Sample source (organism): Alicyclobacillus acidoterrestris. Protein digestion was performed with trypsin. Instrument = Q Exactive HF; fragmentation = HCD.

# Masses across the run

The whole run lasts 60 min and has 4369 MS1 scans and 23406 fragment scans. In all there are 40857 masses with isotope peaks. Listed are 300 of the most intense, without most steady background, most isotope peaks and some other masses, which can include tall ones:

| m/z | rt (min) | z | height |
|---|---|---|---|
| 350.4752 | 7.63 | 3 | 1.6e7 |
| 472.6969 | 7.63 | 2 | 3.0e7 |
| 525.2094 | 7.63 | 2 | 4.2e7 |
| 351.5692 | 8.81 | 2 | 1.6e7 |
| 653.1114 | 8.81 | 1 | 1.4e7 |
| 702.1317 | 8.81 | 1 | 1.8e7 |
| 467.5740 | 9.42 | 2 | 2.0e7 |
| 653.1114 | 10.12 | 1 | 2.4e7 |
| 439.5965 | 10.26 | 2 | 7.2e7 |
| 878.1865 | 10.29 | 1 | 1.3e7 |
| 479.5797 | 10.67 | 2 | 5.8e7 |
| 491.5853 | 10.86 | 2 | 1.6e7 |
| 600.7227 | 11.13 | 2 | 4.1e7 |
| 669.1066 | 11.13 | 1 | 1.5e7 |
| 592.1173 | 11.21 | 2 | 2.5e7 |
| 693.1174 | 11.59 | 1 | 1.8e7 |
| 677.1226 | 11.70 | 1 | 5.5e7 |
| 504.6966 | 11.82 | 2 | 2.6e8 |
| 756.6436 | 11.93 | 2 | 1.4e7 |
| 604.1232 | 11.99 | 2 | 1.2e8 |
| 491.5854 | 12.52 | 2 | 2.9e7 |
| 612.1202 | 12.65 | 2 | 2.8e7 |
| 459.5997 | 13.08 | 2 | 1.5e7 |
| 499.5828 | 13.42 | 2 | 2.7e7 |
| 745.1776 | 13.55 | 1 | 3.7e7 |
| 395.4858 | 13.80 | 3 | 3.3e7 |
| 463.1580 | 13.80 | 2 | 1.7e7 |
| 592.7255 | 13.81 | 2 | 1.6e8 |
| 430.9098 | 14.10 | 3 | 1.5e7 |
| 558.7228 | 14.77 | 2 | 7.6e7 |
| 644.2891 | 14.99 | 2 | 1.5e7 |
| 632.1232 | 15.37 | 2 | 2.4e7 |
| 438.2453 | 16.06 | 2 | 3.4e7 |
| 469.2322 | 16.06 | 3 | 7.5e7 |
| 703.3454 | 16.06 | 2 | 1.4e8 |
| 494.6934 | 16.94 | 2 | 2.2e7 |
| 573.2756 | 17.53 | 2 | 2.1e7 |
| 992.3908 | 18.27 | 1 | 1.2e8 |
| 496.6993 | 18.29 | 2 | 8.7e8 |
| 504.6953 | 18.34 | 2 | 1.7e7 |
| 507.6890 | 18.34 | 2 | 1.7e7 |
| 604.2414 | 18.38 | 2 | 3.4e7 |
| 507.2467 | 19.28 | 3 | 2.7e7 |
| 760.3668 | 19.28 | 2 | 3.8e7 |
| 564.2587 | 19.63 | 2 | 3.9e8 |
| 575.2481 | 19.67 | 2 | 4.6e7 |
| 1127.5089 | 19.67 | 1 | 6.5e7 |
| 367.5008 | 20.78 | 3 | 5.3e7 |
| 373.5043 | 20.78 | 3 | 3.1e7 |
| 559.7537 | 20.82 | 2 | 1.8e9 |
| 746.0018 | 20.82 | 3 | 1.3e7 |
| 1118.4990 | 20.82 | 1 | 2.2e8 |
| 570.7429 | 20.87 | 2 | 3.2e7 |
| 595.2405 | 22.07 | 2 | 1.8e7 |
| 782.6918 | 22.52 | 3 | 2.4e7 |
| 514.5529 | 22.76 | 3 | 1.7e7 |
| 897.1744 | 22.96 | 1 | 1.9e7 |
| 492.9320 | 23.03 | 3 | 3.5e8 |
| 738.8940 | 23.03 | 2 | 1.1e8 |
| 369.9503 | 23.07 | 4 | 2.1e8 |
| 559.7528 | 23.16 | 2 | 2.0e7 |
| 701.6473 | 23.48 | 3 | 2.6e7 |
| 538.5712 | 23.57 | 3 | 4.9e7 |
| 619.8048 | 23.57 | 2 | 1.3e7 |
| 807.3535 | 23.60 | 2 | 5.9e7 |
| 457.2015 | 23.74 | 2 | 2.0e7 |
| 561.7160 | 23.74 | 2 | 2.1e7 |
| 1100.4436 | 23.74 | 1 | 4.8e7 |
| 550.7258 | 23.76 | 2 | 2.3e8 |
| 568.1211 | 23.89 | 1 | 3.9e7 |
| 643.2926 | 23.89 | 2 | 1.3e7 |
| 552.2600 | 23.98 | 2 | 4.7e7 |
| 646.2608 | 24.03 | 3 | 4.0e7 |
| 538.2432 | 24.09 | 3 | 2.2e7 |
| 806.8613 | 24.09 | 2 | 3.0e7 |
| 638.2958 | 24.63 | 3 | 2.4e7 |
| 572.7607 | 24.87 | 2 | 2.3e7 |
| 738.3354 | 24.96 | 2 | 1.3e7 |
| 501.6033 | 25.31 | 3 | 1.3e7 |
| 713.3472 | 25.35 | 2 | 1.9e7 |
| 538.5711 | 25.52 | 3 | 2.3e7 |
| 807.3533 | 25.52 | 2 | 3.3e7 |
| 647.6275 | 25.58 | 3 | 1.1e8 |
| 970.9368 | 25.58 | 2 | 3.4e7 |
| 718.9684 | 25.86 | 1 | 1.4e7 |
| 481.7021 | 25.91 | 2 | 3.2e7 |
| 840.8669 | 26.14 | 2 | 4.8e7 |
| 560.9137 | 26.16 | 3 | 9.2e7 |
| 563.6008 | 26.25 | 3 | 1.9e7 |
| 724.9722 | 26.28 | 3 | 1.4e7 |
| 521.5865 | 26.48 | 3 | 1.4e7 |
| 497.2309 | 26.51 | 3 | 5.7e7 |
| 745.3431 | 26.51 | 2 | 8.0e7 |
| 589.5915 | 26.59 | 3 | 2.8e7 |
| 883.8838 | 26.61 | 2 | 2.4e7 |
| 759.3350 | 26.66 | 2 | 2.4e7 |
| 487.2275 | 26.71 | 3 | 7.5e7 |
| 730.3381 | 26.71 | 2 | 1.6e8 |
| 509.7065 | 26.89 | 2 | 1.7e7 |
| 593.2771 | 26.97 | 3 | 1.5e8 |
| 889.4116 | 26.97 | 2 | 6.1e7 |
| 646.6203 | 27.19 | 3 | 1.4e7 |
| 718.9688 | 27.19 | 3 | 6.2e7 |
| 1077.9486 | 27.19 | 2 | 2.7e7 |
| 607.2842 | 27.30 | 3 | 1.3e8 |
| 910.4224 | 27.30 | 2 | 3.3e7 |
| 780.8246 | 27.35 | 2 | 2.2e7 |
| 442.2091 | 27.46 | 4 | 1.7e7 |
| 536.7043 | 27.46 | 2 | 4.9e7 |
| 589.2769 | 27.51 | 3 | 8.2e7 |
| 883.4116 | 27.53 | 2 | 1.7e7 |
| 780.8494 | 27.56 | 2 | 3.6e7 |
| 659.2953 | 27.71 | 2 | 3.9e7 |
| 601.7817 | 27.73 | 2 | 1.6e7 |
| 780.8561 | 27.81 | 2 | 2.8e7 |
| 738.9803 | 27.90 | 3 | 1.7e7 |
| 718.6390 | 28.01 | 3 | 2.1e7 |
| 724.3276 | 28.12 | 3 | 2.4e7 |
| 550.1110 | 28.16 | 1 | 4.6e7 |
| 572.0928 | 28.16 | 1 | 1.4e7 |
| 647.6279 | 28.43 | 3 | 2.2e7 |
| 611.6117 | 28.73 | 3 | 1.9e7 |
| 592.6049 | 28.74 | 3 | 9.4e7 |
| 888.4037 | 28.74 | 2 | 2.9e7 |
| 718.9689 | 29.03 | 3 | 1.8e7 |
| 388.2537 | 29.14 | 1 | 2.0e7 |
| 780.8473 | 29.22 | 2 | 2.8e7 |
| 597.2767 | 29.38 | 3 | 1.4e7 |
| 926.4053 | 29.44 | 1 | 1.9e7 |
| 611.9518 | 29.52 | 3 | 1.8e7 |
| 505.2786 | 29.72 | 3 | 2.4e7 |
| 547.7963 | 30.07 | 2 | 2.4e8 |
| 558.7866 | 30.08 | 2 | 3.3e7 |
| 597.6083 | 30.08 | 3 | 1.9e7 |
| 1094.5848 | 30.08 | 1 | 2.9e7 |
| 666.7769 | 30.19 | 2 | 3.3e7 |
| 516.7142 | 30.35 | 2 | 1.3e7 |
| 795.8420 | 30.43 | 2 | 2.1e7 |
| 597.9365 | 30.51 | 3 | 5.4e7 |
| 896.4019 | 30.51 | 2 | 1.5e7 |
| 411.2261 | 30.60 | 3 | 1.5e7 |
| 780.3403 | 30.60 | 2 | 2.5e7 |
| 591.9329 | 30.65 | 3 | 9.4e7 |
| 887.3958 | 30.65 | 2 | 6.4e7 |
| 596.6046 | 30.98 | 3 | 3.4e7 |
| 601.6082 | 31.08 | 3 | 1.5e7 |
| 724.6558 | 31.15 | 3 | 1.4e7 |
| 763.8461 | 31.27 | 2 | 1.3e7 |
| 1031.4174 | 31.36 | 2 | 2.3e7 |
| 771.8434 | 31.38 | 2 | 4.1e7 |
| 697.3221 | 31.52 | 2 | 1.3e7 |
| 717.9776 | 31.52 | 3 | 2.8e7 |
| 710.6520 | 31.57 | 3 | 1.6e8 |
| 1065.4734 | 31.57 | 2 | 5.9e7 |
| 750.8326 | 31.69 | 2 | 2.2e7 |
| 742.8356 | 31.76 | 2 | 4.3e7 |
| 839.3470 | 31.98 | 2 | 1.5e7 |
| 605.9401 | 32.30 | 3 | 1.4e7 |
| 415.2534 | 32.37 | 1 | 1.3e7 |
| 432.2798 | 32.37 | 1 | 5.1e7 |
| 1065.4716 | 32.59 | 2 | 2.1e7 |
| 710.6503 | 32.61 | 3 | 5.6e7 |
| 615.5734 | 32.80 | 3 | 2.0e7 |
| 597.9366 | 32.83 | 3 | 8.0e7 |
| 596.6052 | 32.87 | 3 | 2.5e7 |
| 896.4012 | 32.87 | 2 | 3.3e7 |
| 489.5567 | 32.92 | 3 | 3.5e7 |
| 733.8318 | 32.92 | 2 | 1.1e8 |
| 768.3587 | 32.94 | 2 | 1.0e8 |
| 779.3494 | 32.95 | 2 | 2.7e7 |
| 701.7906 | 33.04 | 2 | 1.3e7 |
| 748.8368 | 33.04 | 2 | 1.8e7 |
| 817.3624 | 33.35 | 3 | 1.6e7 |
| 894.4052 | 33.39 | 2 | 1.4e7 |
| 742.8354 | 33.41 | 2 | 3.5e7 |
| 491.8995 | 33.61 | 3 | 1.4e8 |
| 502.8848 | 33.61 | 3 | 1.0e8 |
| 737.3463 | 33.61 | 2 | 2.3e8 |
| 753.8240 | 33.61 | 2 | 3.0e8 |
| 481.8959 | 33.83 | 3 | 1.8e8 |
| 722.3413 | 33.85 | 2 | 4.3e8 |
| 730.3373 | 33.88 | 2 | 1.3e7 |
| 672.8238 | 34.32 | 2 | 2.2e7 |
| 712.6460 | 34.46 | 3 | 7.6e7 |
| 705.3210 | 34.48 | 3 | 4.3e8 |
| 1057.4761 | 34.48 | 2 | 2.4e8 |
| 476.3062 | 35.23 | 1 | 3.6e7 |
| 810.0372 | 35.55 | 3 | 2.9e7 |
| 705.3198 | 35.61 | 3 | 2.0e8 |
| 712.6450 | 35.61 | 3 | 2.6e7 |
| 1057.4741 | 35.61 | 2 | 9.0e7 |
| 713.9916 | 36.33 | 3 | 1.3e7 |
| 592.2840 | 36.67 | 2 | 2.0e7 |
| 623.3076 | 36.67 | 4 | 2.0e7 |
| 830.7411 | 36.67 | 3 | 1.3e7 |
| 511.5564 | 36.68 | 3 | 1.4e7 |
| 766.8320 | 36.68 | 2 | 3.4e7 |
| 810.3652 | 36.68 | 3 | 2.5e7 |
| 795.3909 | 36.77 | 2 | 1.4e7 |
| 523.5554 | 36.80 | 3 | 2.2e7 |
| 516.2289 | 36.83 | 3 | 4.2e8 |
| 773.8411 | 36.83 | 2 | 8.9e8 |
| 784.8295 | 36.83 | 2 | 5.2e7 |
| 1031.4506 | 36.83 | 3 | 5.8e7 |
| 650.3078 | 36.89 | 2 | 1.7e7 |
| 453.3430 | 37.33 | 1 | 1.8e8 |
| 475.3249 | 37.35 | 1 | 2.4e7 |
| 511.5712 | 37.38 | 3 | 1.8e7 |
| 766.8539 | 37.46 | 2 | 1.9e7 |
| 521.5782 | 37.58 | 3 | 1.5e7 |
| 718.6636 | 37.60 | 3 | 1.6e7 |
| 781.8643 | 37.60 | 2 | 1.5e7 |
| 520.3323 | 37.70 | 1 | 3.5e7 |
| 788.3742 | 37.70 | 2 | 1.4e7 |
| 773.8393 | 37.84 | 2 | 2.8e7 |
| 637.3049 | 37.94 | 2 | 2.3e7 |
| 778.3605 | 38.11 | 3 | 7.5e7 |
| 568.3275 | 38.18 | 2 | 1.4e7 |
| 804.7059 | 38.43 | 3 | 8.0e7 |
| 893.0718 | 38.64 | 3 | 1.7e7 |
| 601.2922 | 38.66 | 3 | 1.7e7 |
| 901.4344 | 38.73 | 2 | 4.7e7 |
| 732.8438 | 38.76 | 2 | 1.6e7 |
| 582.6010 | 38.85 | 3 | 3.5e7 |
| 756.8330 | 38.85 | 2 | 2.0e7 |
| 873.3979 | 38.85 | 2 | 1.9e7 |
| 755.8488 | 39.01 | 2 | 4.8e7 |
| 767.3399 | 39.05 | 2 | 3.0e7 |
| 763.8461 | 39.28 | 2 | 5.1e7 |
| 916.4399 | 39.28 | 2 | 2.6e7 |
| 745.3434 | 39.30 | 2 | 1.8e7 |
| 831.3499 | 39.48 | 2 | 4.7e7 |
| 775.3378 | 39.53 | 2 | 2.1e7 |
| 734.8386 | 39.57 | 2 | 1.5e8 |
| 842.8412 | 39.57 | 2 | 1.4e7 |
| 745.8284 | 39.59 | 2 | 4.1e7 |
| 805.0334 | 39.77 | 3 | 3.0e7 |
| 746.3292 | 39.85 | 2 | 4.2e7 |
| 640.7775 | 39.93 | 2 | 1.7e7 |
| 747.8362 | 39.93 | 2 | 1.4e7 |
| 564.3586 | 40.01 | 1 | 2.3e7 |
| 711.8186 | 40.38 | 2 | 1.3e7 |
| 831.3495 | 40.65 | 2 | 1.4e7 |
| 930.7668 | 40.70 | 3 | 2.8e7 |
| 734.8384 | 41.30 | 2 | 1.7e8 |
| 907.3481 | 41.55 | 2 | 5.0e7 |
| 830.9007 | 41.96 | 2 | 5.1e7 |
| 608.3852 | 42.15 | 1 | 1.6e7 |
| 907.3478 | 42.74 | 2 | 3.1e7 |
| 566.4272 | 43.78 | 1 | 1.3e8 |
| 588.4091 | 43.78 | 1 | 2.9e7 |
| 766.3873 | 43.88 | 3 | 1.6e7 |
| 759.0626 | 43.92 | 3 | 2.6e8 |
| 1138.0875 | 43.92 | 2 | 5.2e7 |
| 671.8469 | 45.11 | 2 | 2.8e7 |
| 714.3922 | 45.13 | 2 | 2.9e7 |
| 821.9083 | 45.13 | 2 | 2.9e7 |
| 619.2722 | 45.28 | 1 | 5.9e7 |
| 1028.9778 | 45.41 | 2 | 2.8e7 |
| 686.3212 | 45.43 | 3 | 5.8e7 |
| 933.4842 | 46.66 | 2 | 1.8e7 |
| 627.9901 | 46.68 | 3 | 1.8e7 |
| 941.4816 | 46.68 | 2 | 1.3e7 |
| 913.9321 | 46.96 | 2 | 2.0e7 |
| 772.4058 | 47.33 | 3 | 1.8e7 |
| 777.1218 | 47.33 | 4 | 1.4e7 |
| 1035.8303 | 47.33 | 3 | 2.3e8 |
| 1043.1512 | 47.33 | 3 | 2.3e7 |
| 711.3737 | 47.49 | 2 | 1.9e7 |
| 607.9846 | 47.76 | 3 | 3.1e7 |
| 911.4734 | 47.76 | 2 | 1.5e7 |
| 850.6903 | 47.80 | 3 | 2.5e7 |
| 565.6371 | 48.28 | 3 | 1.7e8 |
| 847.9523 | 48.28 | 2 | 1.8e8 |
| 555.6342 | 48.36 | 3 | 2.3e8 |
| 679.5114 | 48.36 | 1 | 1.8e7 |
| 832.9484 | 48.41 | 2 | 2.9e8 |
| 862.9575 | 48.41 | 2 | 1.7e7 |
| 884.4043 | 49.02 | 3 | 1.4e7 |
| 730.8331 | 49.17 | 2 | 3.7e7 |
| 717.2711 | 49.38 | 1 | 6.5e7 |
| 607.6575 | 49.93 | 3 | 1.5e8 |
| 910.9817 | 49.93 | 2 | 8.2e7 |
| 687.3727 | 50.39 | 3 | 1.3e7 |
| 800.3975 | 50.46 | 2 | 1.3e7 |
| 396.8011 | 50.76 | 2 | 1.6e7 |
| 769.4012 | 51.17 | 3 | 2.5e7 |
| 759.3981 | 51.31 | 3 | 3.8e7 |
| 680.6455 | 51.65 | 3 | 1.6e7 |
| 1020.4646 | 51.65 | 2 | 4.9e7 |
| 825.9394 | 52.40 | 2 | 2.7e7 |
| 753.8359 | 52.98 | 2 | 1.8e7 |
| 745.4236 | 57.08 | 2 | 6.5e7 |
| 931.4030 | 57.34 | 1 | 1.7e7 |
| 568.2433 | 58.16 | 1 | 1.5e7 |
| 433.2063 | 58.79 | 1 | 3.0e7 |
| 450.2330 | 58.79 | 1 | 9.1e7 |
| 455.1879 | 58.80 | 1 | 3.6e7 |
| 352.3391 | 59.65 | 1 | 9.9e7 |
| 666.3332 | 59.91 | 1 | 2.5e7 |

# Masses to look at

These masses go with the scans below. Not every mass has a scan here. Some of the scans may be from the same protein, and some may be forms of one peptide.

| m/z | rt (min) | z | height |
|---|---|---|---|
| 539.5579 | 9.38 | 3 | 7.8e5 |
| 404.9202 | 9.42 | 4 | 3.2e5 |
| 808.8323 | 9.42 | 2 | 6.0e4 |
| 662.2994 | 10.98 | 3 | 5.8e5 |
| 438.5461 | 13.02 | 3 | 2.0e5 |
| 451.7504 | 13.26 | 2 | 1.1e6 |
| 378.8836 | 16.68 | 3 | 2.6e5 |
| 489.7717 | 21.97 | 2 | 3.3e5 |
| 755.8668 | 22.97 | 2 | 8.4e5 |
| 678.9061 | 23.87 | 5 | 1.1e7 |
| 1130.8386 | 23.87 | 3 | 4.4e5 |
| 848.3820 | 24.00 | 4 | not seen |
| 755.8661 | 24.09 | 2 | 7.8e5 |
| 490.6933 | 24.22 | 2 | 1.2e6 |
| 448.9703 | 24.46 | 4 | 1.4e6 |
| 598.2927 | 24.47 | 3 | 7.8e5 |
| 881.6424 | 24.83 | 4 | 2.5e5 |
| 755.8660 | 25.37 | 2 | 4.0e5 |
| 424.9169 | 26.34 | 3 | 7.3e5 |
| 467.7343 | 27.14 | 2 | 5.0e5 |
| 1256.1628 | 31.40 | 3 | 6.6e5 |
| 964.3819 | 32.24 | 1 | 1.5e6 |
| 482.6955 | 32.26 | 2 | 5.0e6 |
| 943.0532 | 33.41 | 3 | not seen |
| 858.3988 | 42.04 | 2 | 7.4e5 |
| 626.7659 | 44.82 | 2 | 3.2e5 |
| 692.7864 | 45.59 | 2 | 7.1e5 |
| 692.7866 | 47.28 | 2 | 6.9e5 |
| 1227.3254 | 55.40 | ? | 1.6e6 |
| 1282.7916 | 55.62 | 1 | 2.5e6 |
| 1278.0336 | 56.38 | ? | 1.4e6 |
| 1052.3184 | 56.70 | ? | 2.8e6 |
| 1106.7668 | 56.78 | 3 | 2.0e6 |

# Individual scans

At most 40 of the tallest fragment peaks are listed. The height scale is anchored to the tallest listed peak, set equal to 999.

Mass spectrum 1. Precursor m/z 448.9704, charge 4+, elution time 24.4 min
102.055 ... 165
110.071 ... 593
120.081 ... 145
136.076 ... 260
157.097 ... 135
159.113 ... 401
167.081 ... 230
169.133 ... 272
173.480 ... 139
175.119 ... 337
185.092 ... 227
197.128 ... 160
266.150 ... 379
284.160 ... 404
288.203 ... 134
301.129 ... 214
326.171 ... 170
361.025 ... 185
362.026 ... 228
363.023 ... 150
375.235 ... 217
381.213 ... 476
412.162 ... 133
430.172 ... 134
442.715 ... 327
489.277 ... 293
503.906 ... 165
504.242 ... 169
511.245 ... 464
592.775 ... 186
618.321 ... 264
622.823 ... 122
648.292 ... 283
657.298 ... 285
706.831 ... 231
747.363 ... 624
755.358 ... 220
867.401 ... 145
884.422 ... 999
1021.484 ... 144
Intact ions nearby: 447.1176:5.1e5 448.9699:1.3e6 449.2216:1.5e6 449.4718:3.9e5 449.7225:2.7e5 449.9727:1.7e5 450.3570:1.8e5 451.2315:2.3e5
Best hit: PSVPVEYHHEENSLR, 0.99
Peaks accounted for: 884.422 y7, 747.363 y6, 110.071 Imm-H, 381.213 b4, 511.245 y8^2+, 284.160 b3, 266.150 b3-18, 175.119 y1, 442.715 y7^2+, 489.277 y4, 657.298 y10^2+, 648.292 y10-18^2+, 169.133 int(VP-28), 618.321 y5, 136.076 Imm-Y, 706.831 y11^2+, 167.081 b2-18, 185.092 b2, 755.358 y12^2+, 375.235 y3, 301.129 int(YH), 592.775 y9^2+, 326.171 int(PVE), 504.242 y12^3+ isotope, 102.055 Imm-E, 503.906 y12^3+, 197.128 int(VP), 867.401 y7-17, 1021.484 y8, 157.097 a2, 430.172 int(EYH), 288.203 y2, 412.162 int(EYH-18)

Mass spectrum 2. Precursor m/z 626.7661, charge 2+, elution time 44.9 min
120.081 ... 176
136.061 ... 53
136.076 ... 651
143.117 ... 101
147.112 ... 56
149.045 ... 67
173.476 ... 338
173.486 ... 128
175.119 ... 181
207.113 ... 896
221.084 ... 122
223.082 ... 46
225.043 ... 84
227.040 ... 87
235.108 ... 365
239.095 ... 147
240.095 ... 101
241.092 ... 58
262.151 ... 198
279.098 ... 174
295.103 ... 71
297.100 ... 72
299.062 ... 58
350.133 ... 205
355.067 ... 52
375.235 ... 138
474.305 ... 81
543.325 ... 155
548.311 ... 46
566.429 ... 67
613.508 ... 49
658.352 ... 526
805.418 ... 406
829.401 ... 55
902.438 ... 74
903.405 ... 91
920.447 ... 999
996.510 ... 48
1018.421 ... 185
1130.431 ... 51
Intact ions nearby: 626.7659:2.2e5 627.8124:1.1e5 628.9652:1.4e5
Best hit: AYDFDS(+79.97)VISR, 0.99
Peaks accounted for: 920.447 y8-98, 207.113 a2, 136.076 Imm-Y, 658.352 y6-98, 805.418 y7-98, 235.108 b2, 350.133 b3, 262.151 y2, 1018.421 y8, 175.119 y1, 120.081 Imm-F, 279.098 int(YD), 543.325 y5-98, 375.235 y3, 903.405 y7, 474.305 y4

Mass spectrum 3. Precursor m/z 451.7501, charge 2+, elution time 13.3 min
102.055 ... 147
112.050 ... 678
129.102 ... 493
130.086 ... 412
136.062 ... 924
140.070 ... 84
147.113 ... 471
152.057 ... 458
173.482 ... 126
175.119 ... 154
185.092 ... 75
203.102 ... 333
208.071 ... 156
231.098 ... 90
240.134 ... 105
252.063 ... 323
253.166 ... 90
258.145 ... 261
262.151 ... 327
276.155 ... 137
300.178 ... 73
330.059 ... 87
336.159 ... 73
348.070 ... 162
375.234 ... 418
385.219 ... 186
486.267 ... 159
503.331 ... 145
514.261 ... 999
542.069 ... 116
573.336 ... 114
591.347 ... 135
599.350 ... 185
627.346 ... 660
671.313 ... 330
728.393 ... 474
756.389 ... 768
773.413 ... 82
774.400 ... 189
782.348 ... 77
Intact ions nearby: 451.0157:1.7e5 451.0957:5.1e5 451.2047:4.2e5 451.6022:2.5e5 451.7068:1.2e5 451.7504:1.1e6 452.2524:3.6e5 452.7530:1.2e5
Best hit: LRDEIEK, 0.95
Peaks accounted for: 514.261 b4, 756.389 b6, 627.346 b5, 129.102 y1-18, 728.393 a6, 147.113 y1, 130.086 y1-17, 258.145 y2-18, 385.219 b3, 599.350 a5, 486.267 a4, 102.055 Imm-E, 276.155 y2, 253.166 b2-17

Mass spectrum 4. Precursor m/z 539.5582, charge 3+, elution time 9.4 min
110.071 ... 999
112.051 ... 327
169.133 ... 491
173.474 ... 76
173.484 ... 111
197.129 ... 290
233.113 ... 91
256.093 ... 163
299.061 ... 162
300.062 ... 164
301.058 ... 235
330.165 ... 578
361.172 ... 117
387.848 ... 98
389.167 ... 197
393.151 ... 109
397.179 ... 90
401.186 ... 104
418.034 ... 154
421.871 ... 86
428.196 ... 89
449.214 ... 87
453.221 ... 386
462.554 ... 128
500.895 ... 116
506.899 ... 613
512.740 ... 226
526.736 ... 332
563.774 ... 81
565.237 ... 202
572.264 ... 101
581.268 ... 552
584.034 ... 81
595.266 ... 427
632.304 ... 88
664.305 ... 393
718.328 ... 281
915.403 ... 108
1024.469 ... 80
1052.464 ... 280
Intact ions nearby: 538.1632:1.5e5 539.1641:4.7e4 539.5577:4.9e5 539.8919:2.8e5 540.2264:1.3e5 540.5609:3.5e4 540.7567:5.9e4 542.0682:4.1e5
Best hit: S(+79.97)DAHTAVHGGHHPVD, 0.99
Peaks accounted for: 110.071 Imm-H, 506.899 precursor-98^3+, 330.165 y3, 169.133 int(PV-28), 595.266 b12-98^2+, 664.305 b7-98, 526.736 b11-98^2+, 197.129 int(PV), 718.328 y7, 1052.464 b11-98, 565.237 b6-98, 389.167 int(HGGH), 256.093 b3-98, 393.151 b4-98, 915.403 b10-98, 401.186 b8-98^2+, 233.113 y2, 428.196 y8^2+, 632.304 y12^2+, 449.214 y4-18, 421.871 y12^3+, 563.774 y11^2+

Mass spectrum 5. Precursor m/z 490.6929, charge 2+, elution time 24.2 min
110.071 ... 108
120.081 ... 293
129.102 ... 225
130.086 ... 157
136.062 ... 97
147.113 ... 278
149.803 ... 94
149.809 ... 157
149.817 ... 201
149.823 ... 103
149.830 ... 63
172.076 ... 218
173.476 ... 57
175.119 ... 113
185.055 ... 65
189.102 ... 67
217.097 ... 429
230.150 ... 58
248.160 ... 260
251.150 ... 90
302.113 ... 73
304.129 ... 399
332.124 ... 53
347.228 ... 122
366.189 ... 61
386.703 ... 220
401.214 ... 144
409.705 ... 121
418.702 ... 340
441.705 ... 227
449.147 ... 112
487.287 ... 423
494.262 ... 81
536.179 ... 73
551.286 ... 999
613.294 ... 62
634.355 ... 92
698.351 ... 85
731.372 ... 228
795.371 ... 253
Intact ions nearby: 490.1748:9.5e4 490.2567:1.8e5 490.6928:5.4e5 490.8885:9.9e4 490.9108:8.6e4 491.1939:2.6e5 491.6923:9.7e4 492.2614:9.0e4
Best hit: DS(+79.97)FGM(+15.99)VTK, 0.99
Peaks accounted for: 551.286 y5, 487.287 y5-64, 120.081 Imm-F, 147.113 y1, 248.160 y2, 441.705 precursor-98^2+, 129.102 y1-18, 130.086 y1-17, 347.228 y3, 634.355 y6-64, 698.351 y6, 494.262 y4, 536.179 b5-98, 185.055 b2-98, 230.150 y2-18, 332.124 b3-98

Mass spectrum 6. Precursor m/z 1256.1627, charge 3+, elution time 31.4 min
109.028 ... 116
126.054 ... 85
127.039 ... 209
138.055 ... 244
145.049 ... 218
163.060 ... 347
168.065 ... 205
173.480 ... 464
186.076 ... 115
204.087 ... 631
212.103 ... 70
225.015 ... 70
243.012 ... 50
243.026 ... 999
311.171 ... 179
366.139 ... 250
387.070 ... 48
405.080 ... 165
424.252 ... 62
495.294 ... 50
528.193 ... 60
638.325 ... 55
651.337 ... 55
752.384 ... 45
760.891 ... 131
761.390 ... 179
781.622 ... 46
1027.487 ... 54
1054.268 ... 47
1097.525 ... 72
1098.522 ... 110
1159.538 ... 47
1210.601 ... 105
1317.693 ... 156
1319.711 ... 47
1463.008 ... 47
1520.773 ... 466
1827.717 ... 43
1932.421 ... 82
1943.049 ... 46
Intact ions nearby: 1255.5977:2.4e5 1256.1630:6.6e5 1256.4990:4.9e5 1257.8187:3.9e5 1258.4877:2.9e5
Best hit: unknown

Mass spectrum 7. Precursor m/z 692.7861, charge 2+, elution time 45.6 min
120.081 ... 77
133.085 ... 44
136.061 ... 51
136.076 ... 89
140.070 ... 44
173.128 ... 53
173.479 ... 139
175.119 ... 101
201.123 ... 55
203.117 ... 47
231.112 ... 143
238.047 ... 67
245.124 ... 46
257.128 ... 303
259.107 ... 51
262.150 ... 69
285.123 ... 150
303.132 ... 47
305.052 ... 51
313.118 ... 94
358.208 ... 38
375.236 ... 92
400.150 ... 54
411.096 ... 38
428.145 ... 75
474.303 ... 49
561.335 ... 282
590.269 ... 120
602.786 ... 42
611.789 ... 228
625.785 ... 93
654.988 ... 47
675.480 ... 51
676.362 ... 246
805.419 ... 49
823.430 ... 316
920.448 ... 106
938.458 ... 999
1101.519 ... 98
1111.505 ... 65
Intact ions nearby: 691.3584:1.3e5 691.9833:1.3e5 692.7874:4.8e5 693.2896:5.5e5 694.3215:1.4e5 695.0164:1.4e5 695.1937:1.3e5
Best hit: MAY(+79.97)DFDSVISR selected as M+1, 0.99
Peaks accounted for: 938.458 y8, 823.430 y7, 561.335 y5, 676.362 y6, 920.448 y8-18, 175.119 y1, 375.236 y3, 136.076 Imm-Y, 120.081 Imm-F, 262.150 y2, 201.123 int(IS), 173.128 int(IS-28), 805.419 y7-18, 474.303 y4, 245.124 y2-17, 358.208 y3-17

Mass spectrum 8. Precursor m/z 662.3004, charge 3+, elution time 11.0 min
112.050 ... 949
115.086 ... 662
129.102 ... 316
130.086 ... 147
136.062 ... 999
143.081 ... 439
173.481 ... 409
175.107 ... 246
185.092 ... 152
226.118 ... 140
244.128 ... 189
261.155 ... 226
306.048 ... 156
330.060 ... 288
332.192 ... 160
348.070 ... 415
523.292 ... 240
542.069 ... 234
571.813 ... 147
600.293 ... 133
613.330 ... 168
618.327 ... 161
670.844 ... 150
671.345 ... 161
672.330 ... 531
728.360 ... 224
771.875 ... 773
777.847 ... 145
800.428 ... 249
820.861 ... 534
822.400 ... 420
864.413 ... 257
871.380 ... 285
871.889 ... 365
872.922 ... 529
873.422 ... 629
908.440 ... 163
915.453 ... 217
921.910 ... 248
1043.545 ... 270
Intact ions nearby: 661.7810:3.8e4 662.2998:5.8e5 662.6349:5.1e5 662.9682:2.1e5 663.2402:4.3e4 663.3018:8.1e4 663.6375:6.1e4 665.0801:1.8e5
Best hit: AATTSDDT(+79.97)VKDKPNEANK, 0.99
Peaks accounted for: 771.875 y14-98^2+, 115.086 a2, 873.422 y16-98^2+ isotope, 820.861 y14^2+, 672.330 y6, 872.922 y16-98^2+, 143.081 b2, 822.400 y15-98^2+, 871.889 y15^2+ isotope, 129.102 y1-18, 871.380 y15^2+, 1043.545 y9, 800.428 y7, 921.910 y16^2+, 261.155 y2, 728.360 y13-98^2+, 915.453 y8, 244.128 b3, 613.330 y11-98^2+, 908.440 y17-98^2+, 671.345 y12-98^2+ isotope, 332.192 y3, 670.844 y12-98^2+, 130.086 y1-17, 571.813 y10^2+, 226.118 b3-18

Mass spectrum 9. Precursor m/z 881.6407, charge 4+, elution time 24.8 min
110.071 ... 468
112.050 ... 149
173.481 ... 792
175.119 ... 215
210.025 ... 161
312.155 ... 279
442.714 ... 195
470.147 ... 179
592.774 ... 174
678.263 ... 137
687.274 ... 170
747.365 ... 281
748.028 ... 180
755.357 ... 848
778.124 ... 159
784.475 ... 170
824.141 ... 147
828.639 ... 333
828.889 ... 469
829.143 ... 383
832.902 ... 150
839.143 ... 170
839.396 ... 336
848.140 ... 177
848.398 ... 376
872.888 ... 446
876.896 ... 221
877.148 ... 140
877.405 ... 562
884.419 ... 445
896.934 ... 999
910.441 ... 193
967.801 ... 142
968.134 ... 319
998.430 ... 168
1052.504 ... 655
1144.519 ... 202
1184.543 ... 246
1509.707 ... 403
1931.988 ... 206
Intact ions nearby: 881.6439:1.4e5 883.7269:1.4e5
Best hit: MS(+79.97)DAHTAVHGGHHPVDPSVPVEYHHEENSLR selected as M+2, 0.55; or MSDAHT(+79.97)AVHGGHHPVDPSVPVEYHHEENSLR selected as M+2, 0.35
The peaks do not settle the modification site.
Fragments explained for the leading candidate: 896.934 y15^2+, 755.357 y12^2+, 1052.504 y18^2+, 110.071 Imm-H, 884.419 y7, 1509.707 y12, 839.396 y14-18^2+, 747.365 y6, 312.155 int(PVD), 1184.543 y9, 175.119 y1, 442.714 y7^2+, 592.774 y9^2+

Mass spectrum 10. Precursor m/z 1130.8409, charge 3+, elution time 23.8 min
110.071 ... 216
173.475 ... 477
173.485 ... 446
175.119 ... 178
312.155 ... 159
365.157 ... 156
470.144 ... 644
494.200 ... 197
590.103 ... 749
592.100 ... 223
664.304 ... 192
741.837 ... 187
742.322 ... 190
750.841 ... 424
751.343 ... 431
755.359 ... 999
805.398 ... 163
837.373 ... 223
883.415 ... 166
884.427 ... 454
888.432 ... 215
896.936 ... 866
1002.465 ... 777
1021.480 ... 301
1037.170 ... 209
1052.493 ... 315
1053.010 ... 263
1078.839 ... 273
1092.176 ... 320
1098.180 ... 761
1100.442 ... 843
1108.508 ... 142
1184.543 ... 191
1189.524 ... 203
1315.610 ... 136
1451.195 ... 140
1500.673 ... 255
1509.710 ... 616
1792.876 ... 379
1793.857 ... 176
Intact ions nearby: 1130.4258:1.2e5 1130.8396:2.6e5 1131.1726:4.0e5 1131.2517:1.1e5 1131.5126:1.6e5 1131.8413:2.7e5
Compared with scan 1, this peptide measures about 1597.65 Da heavier. The peaks in common include that scan's y1, y7, y8 and y12^2+.
Best hit: S(+79.97)DAHTAVHGGHHPVDPSVPVEYHHEENSLR, 0.55; or SDAHT(+79.97)AVHGGHHPVDPSVPVEYHHEENSLR, 0.35
The peaks do not settle the modification site.
Fragments explained for the leading candidate: 755.359 y12^2+, 896.936 y15^2+, 1098.180 precursor-98^3+, 1509.710 y12, 884.427 y7, 751.343 b15-98^2+ isotope, 750.841 b15-98^2+, 1792.876 y15, 1052.493 y18^2+, 1021.480 y8, 1500.673 b15-98, 110.071 Imm-H, 888.432 y15-17^2+, 1189.524 b12-98, 494.200 b5-98, 664.304 b7-98, 1184.543 y9, 742.322 b14^2+, 175.119 y1, 312.155 int(PVD)

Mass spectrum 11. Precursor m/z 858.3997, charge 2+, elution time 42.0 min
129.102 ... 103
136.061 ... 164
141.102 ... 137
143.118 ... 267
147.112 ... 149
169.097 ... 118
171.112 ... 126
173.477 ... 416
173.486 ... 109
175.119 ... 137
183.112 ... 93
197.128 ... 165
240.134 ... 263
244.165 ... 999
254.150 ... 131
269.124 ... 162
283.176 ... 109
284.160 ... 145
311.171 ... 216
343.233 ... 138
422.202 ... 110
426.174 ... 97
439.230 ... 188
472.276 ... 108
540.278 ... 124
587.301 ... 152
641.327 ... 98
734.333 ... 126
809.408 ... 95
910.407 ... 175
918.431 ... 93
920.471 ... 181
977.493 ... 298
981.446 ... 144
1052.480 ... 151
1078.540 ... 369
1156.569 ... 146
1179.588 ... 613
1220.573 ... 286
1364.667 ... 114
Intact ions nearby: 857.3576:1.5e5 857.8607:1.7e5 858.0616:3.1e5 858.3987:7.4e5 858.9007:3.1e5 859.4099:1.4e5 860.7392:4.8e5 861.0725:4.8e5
Best hit: GIT(+79.97)GQTTGGYLDEVPK, 0.99
Peaks accounted for: 244.165 y2, 1179.588 y11, 1078.540 y10, 977.493 y9, 143.118 a2, 311.171 b4-98, 439.230 b5-98, 920.471 y8, 197.128 int(VP), 587.301 y5, 147.112 y1, 343.233 y3, 254.150 b3-98, 171.112 b2, 540.278 b6-98, 1364.667 y13, 472.276 y4, 129.102 y1-18, 641.327 b7-98, 809.408 precursor-98^2+, 918.431 b10-98

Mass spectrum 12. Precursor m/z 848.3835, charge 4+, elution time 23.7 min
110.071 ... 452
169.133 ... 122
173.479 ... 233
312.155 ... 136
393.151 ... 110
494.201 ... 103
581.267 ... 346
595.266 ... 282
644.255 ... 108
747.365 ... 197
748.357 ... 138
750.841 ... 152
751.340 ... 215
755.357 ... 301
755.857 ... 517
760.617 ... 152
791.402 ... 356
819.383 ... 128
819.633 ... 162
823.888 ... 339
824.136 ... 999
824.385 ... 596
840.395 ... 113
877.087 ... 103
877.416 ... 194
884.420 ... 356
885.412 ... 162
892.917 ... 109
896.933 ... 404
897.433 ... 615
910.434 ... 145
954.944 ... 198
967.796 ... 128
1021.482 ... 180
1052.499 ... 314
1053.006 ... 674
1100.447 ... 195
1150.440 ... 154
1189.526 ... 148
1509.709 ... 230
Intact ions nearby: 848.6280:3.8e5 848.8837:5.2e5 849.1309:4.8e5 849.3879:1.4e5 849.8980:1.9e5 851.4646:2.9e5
Compared with scan 1, the neutral mass is about 1597.65 Da heavier. Shared peaks include that scan's y6, y7, y8 and y12^2+.
Best hit: S(+79.97)DAHTAVHGGHHPVDPSVPVEYHHEENSLR, 0.70; or SDAHT(+79.97)AVHGGHHPVDPSVPVEYHHEENSLR, 0.20
The peaks do not settle the modification site.
Fragments explained for the leading candidate: 824.136 precursor-98^4+ isotope, 1053.006 y18^2+ isotope, 897.433 y15^2+ isotope, 824.385 precursor-98^4+ 2nd isotope, 755.857 y12^2+ isotope, 110.071 Imm-H, 896.933 y15^2+, 884.420 y7, 823.888 precursor-98^4+, 1052.499 y18^2+, 755.357 y12^2+, 595.266 b12-98^2+, 1509.709 y12, 751.340 b15-98^2+ isotope, 747.365 y6, 877.416 y23^3+ isotope, 1021.482 y8, 1150.440 b11, 750.841 b15-98^2+, 1189.526 b12-98, 312.155 int(PVD), 393.151 b4-98, 644.255 b12^2+, 494.201 b5-98, 877.087 y23^3+

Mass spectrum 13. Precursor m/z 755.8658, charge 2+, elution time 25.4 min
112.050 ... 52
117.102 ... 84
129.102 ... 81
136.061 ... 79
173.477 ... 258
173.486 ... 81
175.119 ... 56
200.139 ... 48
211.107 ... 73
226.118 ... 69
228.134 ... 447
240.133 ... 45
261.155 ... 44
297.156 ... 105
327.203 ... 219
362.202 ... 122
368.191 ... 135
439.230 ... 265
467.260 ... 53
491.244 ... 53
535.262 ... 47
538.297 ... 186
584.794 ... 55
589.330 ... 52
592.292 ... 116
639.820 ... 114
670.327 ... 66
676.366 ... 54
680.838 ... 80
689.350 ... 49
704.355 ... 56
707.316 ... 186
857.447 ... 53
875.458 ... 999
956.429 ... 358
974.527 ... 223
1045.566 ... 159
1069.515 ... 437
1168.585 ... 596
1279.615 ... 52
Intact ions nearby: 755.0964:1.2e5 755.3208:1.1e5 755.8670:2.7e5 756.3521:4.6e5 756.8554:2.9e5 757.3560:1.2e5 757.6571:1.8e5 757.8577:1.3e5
Best hit: AAAT(+79.97)AAVPAAATTTSR, 0.90
Peaks accounted for: 875.458 y9, 439.230 b6-98, 974.527 y10, 538.297 b7-98, 1045.566 y11, 368.191 b5-98, 297.156 b4-98, 175.119 y1, 857.447 y9-18, 1279.615 y13-18, 689.350 y7-18, 240.133 int(PAA)

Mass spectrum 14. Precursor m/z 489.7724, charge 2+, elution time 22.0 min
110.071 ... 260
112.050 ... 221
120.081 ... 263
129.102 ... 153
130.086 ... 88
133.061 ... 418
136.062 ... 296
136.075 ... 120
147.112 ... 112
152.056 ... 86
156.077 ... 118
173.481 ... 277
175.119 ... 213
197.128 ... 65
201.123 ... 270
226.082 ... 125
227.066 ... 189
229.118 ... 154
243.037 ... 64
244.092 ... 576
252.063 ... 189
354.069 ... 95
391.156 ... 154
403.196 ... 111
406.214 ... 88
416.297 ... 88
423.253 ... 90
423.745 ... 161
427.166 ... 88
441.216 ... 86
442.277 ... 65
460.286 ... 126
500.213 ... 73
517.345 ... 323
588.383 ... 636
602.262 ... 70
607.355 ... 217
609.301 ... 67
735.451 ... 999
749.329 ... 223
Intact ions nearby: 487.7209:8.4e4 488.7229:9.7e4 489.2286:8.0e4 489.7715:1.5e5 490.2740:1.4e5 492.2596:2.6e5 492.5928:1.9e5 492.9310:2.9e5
Best hit: DQFATLRK, 0.99
Peaks accounted for: 735.451 y6, 588.383 y5, 244.092 b2, 517.345 y4, 120.081 Imm-F, 227.066 b2-17, 423.745 y7-17^2+, 391.156 b3, 129.102 y1-18, 226.082 b2-18, 147.112 y1, 423.253 y7-18^2+, 130.086 y1-17, 416.297 y3, 442.277 int(ATLR)

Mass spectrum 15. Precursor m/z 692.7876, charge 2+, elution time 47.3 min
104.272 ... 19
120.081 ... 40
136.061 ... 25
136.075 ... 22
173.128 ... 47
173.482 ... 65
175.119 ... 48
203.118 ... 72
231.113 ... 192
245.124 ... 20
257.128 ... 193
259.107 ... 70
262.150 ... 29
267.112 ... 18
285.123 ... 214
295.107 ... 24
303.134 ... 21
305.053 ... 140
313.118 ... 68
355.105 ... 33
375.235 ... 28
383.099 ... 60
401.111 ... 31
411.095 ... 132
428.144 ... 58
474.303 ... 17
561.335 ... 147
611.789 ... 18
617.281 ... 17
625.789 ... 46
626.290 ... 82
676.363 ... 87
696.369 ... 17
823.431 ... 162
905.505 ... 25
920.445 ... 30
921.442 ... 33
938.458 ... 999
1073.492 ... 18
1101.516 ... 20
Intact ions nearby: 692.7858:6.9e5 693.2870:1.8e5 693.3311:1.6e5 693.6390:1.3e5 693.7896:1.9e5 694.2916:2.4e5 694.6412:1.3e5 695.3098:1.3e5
Best hit: MAY(+79.97)DFDSVISR selected as M+1, 0.99
Peaks accounted for: 938.458 y8, 823.431 y7, 561.335 y5, 676.363 y6, 175.119 y1, 120.081 Imm-F, 921.442 y8-18 isotope, 920.445 y8-18, 262.150 y2, 375.235 y3, 136.075 Imm-Y, 245.124 y2-17, 474.303 y4

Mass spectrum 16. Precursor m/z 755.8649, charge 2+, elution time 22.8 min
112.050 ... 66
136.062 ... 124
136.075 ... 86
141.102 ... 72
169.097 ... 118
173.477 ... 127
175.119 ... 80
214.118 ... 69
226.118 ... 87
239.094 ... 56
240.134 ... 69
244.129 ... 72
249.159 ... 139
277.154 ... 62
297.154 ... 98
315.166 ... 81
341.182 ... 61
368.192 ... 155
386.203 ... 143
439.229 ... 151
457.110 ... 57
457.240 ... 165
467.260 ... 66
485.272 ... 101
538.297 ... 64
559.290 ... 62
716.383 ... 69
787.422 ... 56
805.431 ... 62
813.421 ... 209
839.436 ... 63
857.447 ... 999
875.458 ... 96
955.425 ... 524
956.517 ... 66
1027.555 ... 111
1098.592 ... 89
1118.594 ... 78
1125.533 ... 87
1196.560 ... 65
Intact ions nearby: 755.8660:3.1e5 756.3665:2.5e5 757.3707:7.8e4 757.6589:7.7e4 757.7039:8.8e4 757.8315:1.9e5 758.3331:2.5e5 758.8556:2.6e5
Best hit: AAATAAVPAAAT(+79.97)TTSR, 0.25; or AAATAAVPAAATTTS(+79.97)R, 0.25; or AAATAAVPAAATT(+79.97)TSR, 0.20; or AAATAAVPAAATTT(+79.97)SR, 0.15
The peaks do not settle the modification site.
Fragments explained for the leading candidate: 857.447 y9-98, 955.425 y9, 457.240 b6, 368.192 b5-18, 439.229 b6-18, 386.203 b5, 169.097 int(PA), 1027.555 y11-98, 297.154 b4-18, 1098.592 y12-98, 1125.533 y11, 226.118 int(AAT-18), 315.166 b4, 175.119 y1, 141.102 int(PA-28), 244.129 int(AAT), 240.134 int(PAA), 214.118 b3, 956.517 y10-98, 1196.560 y12, 538.297 b7-18

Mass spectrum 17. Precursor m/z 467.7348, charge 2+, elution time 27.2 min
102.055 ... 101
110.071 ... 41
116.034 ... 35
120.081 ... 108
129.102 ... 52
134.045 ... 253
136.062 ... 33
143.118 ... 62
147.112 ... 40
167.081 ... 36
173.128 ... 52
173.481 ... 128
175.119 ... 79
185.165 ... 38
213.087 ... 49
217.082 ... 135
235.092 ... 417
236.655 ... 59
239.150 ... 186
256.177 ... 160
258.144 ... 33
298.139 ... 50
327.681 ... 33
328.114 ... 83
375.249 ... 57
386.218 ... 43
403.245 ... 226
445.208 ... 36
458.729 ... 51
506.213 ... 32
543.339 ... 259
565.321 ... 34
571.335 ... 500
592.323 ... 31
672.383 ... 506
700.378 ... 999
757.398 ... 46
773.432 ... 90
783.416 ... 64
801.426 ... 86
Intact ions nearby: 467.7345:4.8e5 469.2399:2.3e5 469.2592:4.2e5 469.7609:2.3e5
Best hit: VRFPAETD, 0.98
Peaks accounted for: 700.378 b6, 672.383 a6, 571.335 b5, 235.092 y2, 543.339 a5, 134.045 y1, 403.245 b3, 239.150 b2-17, 256.177 b2, 217.082 y2-18, 120.081 Imm-F, 102.055 Imm-E, 773.432 a7, 801.426 b7, 783.416 b7-18, 375.249 a3, 458.729 precursor-18^2+, 298.139 int(PAE), 386.218 b3-17, 445.208 int(FPAE), 116.034 y1-18

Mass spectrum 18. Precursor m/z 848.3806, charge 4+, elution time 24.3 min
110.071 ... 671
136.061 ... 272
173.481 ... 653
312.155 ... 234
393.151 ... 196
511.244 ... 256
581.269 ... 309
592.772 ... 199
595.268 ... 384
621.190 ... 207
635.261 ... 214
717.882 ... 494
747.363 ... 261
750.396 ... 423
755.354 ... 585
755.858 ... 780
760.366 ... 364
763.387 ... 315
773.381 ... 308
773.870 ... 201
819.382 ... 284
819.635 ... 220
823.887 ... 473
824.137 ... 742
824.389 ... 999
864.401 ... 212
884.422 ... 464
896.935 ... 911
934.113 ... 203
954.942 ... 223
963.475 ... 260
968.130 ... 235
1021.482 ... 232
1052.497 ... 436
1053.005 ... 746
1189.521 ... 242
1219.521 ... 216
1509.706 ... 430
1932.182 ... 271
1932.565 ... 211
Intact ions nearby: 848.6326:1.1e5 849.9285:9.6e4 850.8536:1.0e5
Compared with scan 1, this peptide measures about 1597.64 Da heavier. Recurring here: scan 1's y6, y7, y8, y8^2+, y9^2+ and y12^2+.
Best hit: S(+79.97)DAHTAVHGGHHPVDPSVPVEYHHEENSLR, 0.75; or SDAHT(+79.97)AVHGGHHPVDPSVPVEYHHEENSLR, 0.15
The peaks do not settle the modification site.
Fragments explained for the leading candidate: 824.389 precursor-98^4+ 2nd isotope, 896.935 y15^2+, 755.858 y12^2+ isotope, 1053.005 y18^2+ isotope, 824.137 precursor-98^4+ isotope, 110.071 Imm-H, 755.354 y12^2+, 823.887 precursor-98^4+, 884.422 y7, 1052.497 y18^2+, 1509.706 y12, 595.268 b12-98^2+, 747.363 y6, 511.244 y8^2+, 1189.521 b12-98, 312.155 int(PVD), 1021.482 y8, 592.772 y9^2+, 393.151 b4-98

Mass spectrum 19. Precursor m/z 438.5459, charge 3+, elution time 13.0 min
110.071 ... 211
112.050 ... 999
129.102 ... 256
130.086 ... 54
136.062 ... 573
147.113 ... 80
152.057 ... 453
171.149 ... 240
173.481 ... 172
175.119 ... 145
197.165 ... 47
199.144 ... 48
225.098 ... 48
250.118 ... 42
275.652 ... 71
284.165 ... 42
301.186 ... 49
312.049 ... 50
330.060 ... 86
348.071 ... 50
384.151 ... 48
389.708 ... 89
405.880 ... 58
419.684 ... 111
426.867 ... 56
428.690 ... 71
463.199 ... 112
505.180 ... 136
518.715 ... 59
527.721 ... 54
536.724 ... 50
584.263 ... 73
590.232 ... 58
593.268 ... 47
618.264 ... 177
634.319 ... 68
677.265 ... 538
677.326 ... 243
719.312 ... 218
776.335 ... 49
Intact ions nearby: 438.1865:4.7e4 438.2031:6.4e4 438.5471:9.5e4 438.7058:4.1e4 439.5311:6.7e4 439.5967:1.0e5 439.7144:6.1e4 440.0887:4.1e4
Best hit: KIESHTIY(+79.97)SR, 0.99
Peaks accounted for: 719.312 y5, 110.071 Imm-H, 618.264 y4, 175.119 y1, 505.180 y3, 463.199 y7-18^2+, 419.684 y6-18^2+, 584.263 y9-18^2+, 428.690 y6^2+, 527.721 y8-18^2+, 536.724 y8^2+, 593.268 y9^2+

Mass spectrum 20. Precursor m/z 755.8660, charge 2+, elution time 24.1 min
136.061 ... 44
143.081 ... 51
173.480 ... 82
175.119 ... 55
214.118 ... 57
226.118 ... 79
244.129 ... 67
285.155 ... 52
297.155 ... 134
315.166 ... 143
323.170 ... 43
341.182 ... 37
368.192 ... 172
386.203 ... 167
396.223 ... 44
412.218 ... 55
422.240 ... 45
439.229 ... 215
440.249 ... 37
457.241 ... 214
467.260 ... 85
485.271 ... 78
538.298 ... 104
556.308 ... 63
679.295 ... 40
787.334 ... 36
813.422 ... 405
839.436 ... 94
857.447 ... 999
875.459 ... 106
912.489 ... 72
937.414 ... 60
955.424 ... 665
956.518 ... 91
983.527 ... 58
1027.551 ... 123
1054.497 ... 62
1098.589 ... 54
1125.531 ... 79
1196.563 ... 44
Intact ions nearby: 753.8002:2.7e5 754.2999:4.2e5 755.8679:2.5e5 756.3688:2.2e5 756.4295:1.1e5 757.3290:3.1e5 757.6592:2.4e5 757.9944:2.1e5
Best hit: AAATAAVPAAAT(+79.97)TTSR, 0.30; or AAATAAVPAAATTTS(+79.97)R, 0.25; or AAATAAVPAAATT(+79.97)TSR, 0.25; or AAATAAVPAAATTT(+79.97)SR, 0.20
The peaks do not settle the modification site.
Fragments explained for the leading candidate: 857.447 y9-98, 955.424 y9, 439.229 b6-18, 457.241 b6, 368.192 b5-18, 386.203 b5, 315.166 b4, 297.155 b4-18, 1027.551 y11-98, 538.298 b7-18, 956.518 y10-98, 1125.531 y11, 226.118 int(AAT-18), 244.129 int(AAT), 556.308 b7, 1054.497 y10, 937.414 y9-18, 214.118 b3, 175.119 y1, 1098.589 y12-98, 143.081 b2, 1196.563 y12, 787.334 y7

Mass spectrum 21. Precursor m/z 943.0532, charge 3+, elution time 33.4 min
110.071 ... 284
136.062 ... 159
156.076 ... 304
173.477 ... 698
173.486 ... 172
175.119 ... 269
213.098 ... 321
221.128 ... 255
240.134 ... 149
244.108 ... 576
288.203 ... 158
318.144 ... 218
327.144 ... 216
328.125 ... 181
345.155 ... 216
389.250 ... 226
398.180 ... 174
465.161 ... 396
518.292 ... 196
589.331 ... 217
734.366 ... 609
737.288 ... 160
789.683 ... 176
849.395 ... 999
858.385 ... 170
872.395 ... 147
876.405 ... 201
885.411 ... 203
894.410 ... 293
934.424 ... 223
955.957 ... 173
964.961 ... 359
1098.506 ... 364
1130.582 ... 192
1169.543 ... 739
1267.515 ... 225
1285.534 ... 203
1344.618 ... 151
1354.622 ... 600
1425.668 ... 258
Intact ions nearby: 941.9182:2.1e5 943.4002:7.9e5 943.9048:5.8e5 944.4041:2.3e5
Best hit: no reliable match

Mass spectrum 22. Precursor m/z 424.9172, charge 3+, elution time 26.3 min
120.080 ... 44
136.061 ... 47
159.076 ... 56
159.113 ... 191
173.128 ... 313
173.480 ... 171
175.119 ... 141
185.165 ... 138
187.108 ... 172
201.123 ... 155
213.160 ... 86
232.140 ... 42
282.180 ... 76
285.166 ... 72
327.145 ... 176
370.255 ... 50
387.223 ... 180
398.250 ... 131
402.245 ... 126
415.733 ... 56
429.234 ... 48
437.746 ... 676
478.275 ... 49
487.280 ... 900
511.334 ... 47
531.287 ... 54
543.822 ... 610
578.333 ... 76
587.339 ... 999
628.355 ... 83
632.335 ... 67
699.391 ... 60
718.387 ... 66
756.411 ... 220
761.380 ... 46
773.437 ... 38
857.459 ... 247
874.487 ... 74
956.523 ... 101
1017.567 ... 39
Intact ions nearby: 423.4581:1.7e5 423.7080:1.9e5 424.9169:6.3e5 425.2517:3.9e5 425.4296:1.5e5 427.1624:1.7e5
Best hit: VSIVTGASRGIGR, 0.99
Peaks accounted for: 587.339 y12^2+, 487.280 y10^2+, 437.746 y9^2+, 543.822 y11^2+, 173.128 int(SI-28), 857.459 y9-17, 756.411 y8-17, 159.113 a2, 387.223 y8^2+, 187.108 b2, 201.123 int(SI), 175.119 y1, 185.165 int(IV-28), 402.245 y4, 956.523 y10-17, 213.160 int(IV), 578.333 y12-18^2+, 282.180 b3-18, 874.487 y9, 699.391 y7-17, 159.076 int(TG), 478.275 y10-18^2+, 429.234 y9-17^2+, 232.140 y2, 773.437 y8

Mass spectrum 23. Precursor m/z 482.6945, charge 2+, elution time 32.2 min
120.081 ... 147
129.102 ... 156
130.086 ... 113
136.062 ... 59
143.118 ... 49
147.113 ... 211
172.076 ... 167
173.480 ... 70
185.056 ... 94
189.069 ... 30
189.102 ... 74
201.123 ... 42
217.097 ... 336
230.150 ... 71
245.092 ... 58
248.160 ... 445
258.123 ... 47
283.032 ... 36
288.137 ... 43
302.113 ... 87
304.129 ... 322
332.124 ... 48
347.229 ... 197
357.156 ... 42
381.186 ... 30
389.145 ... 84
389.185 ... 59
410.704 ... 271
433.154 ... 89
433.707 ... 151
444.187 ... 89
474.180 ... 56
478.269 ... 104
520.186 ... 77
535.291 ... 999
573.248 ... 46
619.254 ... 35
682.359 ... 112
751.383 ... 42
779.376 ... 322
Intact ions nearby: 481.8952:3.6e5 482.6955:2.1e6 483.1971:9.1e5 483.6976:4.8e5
Against scan 5, this peptide measures about 16.00 Da lighter. The peaks in common include scan 5's y1, y2 and y3. Moved by the same mass: scan 5's y4 to 478.269, y5 to 535.291, y6 to 682.359.
Best hit: DS(+79.97)FGMVTK, 0.99
Peaks accounted for: 535.291 y5, 248.160 y2, 147.113 y1, 347.229 y3, 129.102 y1-18, 433.707 precursor-98^2+, 120.081 Imm-F, 130.086 y1-17, 682.359 y6, 478.269 y4, 185.056 b2-98, 389.145 b4-98, 520.186 b5-98, 230.150 y2-18, 389.185 int(GMVT), 474.180 precursor-17^2+, 332.124 b3-98, 288.137 int(GMV), 201.123 int(VT), 751.383 y7-98, 283.032 b2, 619.254 b6-98, 189.069 int(GM)

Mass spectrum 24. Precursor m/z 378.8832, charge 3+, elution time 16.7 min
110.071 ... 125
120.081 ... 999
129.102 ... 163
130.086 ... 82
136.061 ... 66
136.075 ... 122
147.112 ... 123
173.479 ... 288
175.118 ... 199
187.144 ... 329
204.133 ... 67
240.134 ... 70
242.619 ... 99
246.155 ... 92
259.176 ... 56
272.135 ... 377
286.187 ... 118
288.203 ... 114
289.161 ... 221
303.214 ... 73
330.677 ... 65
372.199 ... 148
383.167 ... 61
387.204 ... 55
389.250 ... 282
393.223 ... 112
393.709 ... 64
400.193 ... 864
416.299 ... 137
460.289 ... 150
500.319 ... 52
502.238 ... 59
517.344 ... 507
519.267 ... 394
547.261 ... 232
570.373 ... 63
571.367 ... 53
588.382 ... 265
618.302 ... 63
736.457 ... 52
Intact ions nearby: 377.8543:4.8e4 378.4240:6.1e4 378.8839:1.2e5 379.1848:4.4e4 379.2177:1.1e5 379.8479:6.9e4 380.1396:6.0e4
Compared with scan 14, this peptide measures about 156.10 Da heavier. The peaks in common include scan 14's y1, y3, y4 and y5. Shifted by that mass: scan 14's b2 to 400.193 (b3 here), b3 to 547.261 (b4 here).
Best hit: RDQFATLRK, 0.99
Peaks accounted for: 120.081 Imm-F, 400.193 b3, 517.344 y4, 519.267 a4, 272.135 b2, 588.382 y5, 547.261 b4, 129.102 y1-18, 372.199 a3, 416.299 y3, 147.112 y1, 286.187 y2-17, 130.086 y1-17, 303.214 y2, 618.302 b5, 570.373 y5-18, 383.167 b3-17, 259.176 y4^2+, 500.319 y4-17

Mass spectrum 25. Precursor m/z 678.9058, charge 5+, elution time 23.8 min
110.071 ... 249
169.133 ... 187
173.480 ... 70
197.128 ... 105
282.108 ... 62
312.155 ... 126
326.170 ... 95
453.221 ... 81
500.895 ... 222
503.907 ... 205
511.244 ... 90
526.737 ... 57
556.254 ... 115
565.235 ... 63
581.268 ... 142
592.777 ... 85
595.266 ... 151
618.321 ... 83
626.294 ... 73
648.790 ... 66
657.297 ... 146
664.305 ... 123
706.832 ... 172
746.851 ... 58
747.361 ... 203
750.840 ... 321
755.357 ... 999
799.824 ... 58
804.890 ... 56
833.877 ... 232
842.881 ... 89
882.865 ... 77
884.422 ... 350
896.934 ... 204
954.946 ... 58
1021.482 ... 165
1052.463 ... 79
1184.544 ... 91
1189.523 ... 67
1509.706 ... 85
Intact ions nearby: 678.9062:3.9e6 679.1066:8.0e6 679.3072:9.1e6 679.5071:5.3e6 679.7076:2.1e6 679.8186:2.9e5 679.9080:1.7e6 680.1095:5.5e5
Relative to scan 1, the neutral mass is about 1597.64 Da heavier. Recurring here: scan 1's y7, y8, y8^2+, y9^2+, y10^2+, y11^2+, y12^2+ and y12^3+.
Best hit: S(+79.97)DAHTAVHGGHHPVDPSVPVEYHHEENSLR, 0.55; or SDAHT(+79.97)AVHGGHHPVDPSVPVEYHHEENSLR, 0.30
The peaks do not settle the modification site.
Fragments explained for the leading candidate: 755.357 y12^2+, 884.422 y7, 750.840 b15-98^2+, 110.071 Imm-H, 503.907 y12^3+, 896.934 y15^2+, 747.361 y6, 169.133 int(PV-28), 706.832 y11^2+, 1021.482 y8, 595.266 b12-98^2+, 657.297 y10^2+, 312.155 int(PVD), 664.305 b7-98, 197.128 int(PV), 326.170 int(PVE), 1184.544 y9, 511.244 y8^2+, 842.881 b17-98^2+, 1509.706 y12, 592.777 y9^2+, 618.321 y5, 1052.463 b11-98, 882.865 b17-18^2+, 626.294 int(PVEYH), 1189.523 b12-98, 648.790 y10-17^2+, 565.235 b6-98, 799.824 b15^2+, 746.851 y12-17^2+, 526.737 b11-98^2+, 804.890 y13^2+

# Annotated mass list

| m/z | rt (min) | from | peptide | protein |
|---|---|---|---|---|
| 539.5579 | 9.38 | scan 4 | S(+79.97)DAHTAVHGGHHPVD | qoxC |
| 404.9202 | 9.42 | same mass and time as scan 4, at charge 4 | S(+79.97)DAHTAVHGGHHPVD | qoxC |
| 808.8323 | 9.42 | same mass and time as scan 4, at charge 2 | S(+79.97)DAHTAVHGGHHPVD | qoxC |
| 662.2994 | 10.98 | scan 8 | AATTSDDT(+79.97)VKDKPNEANK | yidC |
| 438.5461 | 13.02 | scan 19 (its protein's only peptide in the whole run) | KIESHTIY(+79.97)SR | Alpha/beta hydrolase-fold protein (T0BGC0) (rests on one peptide) |
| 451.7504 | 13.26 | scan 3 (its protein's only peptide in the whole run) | LRDEIEK | rpsM (rests on one peptide) |
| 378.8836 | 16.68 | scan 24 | RDQFATLRK | dxs |
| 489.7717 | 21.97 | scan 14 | DQFATLRK | dxs |
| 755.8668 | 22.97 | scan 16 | AAATAAVPAAAT(+79.97)TTSR (site uncertain) | yidC |
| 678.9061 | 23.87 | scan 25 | S(+79.97)DAHTAVHGGHHPVDPSVPVEYHHEENSLR (site uncertain) | qoxC |
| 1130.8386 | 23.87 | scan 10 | S(+79.97)DAHTAVHGGHHPVDPSVPVEYHHEENSLR (site uncertain) | qoxC |
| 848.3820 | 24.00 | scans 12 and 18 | S(+79.97)DAHTAVHGGHHPVDPSVPVEYHHEENSLR (site uncertain) | qoxC |
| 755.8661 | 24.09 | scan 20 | AAATAAVPAAAT(+79.97)TTSR (site uncertain) | yidC |
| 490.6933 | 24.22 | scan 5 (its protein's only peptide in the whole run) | DS(+79.97)FGM(+15.99)VTK | Glutamate dehydrogenase (T0C9F5) (rests on one peptide) |
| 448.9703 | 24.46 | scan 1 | PSVPVEYHHEENSLR | qoxC |
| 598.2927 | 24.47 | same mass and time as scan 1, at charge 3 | PSVPVEYHHEENSLR | qoxC |
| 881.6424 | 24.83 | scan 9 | MS(+79.97)DAHTAVHGGHHPVDPSVPVEYHHEENSLR selected as M+2 (site uncertain) | qoxC |
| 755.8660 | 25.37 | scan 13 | AAAT(+79.97)AAVPAAATTTSR | yidC |
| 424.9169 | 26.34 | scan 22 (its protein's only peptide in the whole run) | VSIVTGASRGIGR | fabG (rests on one peptide) |
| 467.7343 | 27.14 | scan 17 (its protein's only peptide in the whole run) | VRFPAETD | histidine kinase (T0CDJ8) (rests on one peptide) |
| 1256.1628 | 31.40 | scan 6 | unknown | - |
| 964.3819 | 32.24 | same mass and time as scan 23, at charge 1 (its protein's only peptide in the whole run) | DS(+79.97)FGMVTK | Glutamate dehydrogenase (T0C9F5) (rests on one peptide) |
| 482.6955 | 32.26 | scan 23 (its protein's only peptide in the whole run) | DS(+79.97)FGMVTK | Glutamate dehydrogenase (T0C9F5) (rests on one peptide) |
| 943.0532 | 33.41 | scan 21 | unknown | - |
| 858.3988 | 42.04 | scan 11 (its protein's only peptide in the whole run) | GIT(+79.97)GQTTGGYLDEVPK | Prepilin-type N-terminal cleavage/methylation domain-containing protein (A0A9E6ZJW0) (rests on one peptide) |
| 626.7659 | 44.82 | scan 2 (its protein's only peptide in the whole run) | AYDFDS(+79.97)VISR | cysteine-S-conjugate beta-lyase (T0DCG0) (rests on one peptide) |
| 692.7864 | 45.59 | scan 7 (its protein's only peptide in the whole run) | MAY(+79.97)DFDSVISR selected as M+1 | cysteine-S-conjugate beta-lyase (T0DCG0) (rests on one peptide) |
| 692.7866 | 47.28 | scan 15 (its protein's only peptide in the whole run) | MAY(+79.97)DFDSVISR selected as M+1 | cysteine-S-conjugate beta-lyase (T0DCG0) (rests on one peptide) |
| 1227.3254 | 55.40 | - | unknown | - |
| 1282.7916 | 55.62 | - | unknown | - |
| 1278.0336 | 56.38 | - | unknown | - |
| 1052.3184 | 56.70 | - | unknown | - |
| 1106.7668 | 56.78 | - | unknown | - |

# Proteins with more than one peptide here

- Scans 1, 4, 9, 10, 12, 18 and 25: 4 peptides of Quinol oxidase subunit 3 (qoxC, T0BQQ4). These scans cover residues 1-31 of its 211 residues.
- Scans 2, 7 and 15: 2 peptides of cysteine-S-conjugate beta-lyase (K1I37_12640, T0DCG0). These scans cover residues 1-11 of its 394 residues.
- Scans 8, 13, 16 and 20: 2 peptides of Membrane protein insertase YidC (yidC, T0BQM5). These scans cover residues 242-257 and 329-346 of its 364 residues.
- Scans 14 and 24: 2 peptides of 1-deoxy-D-xylulose-5-phosphate synthase (dxs, A0A9E6ZH16). These scans cover residues 70-78 of its 614 residues.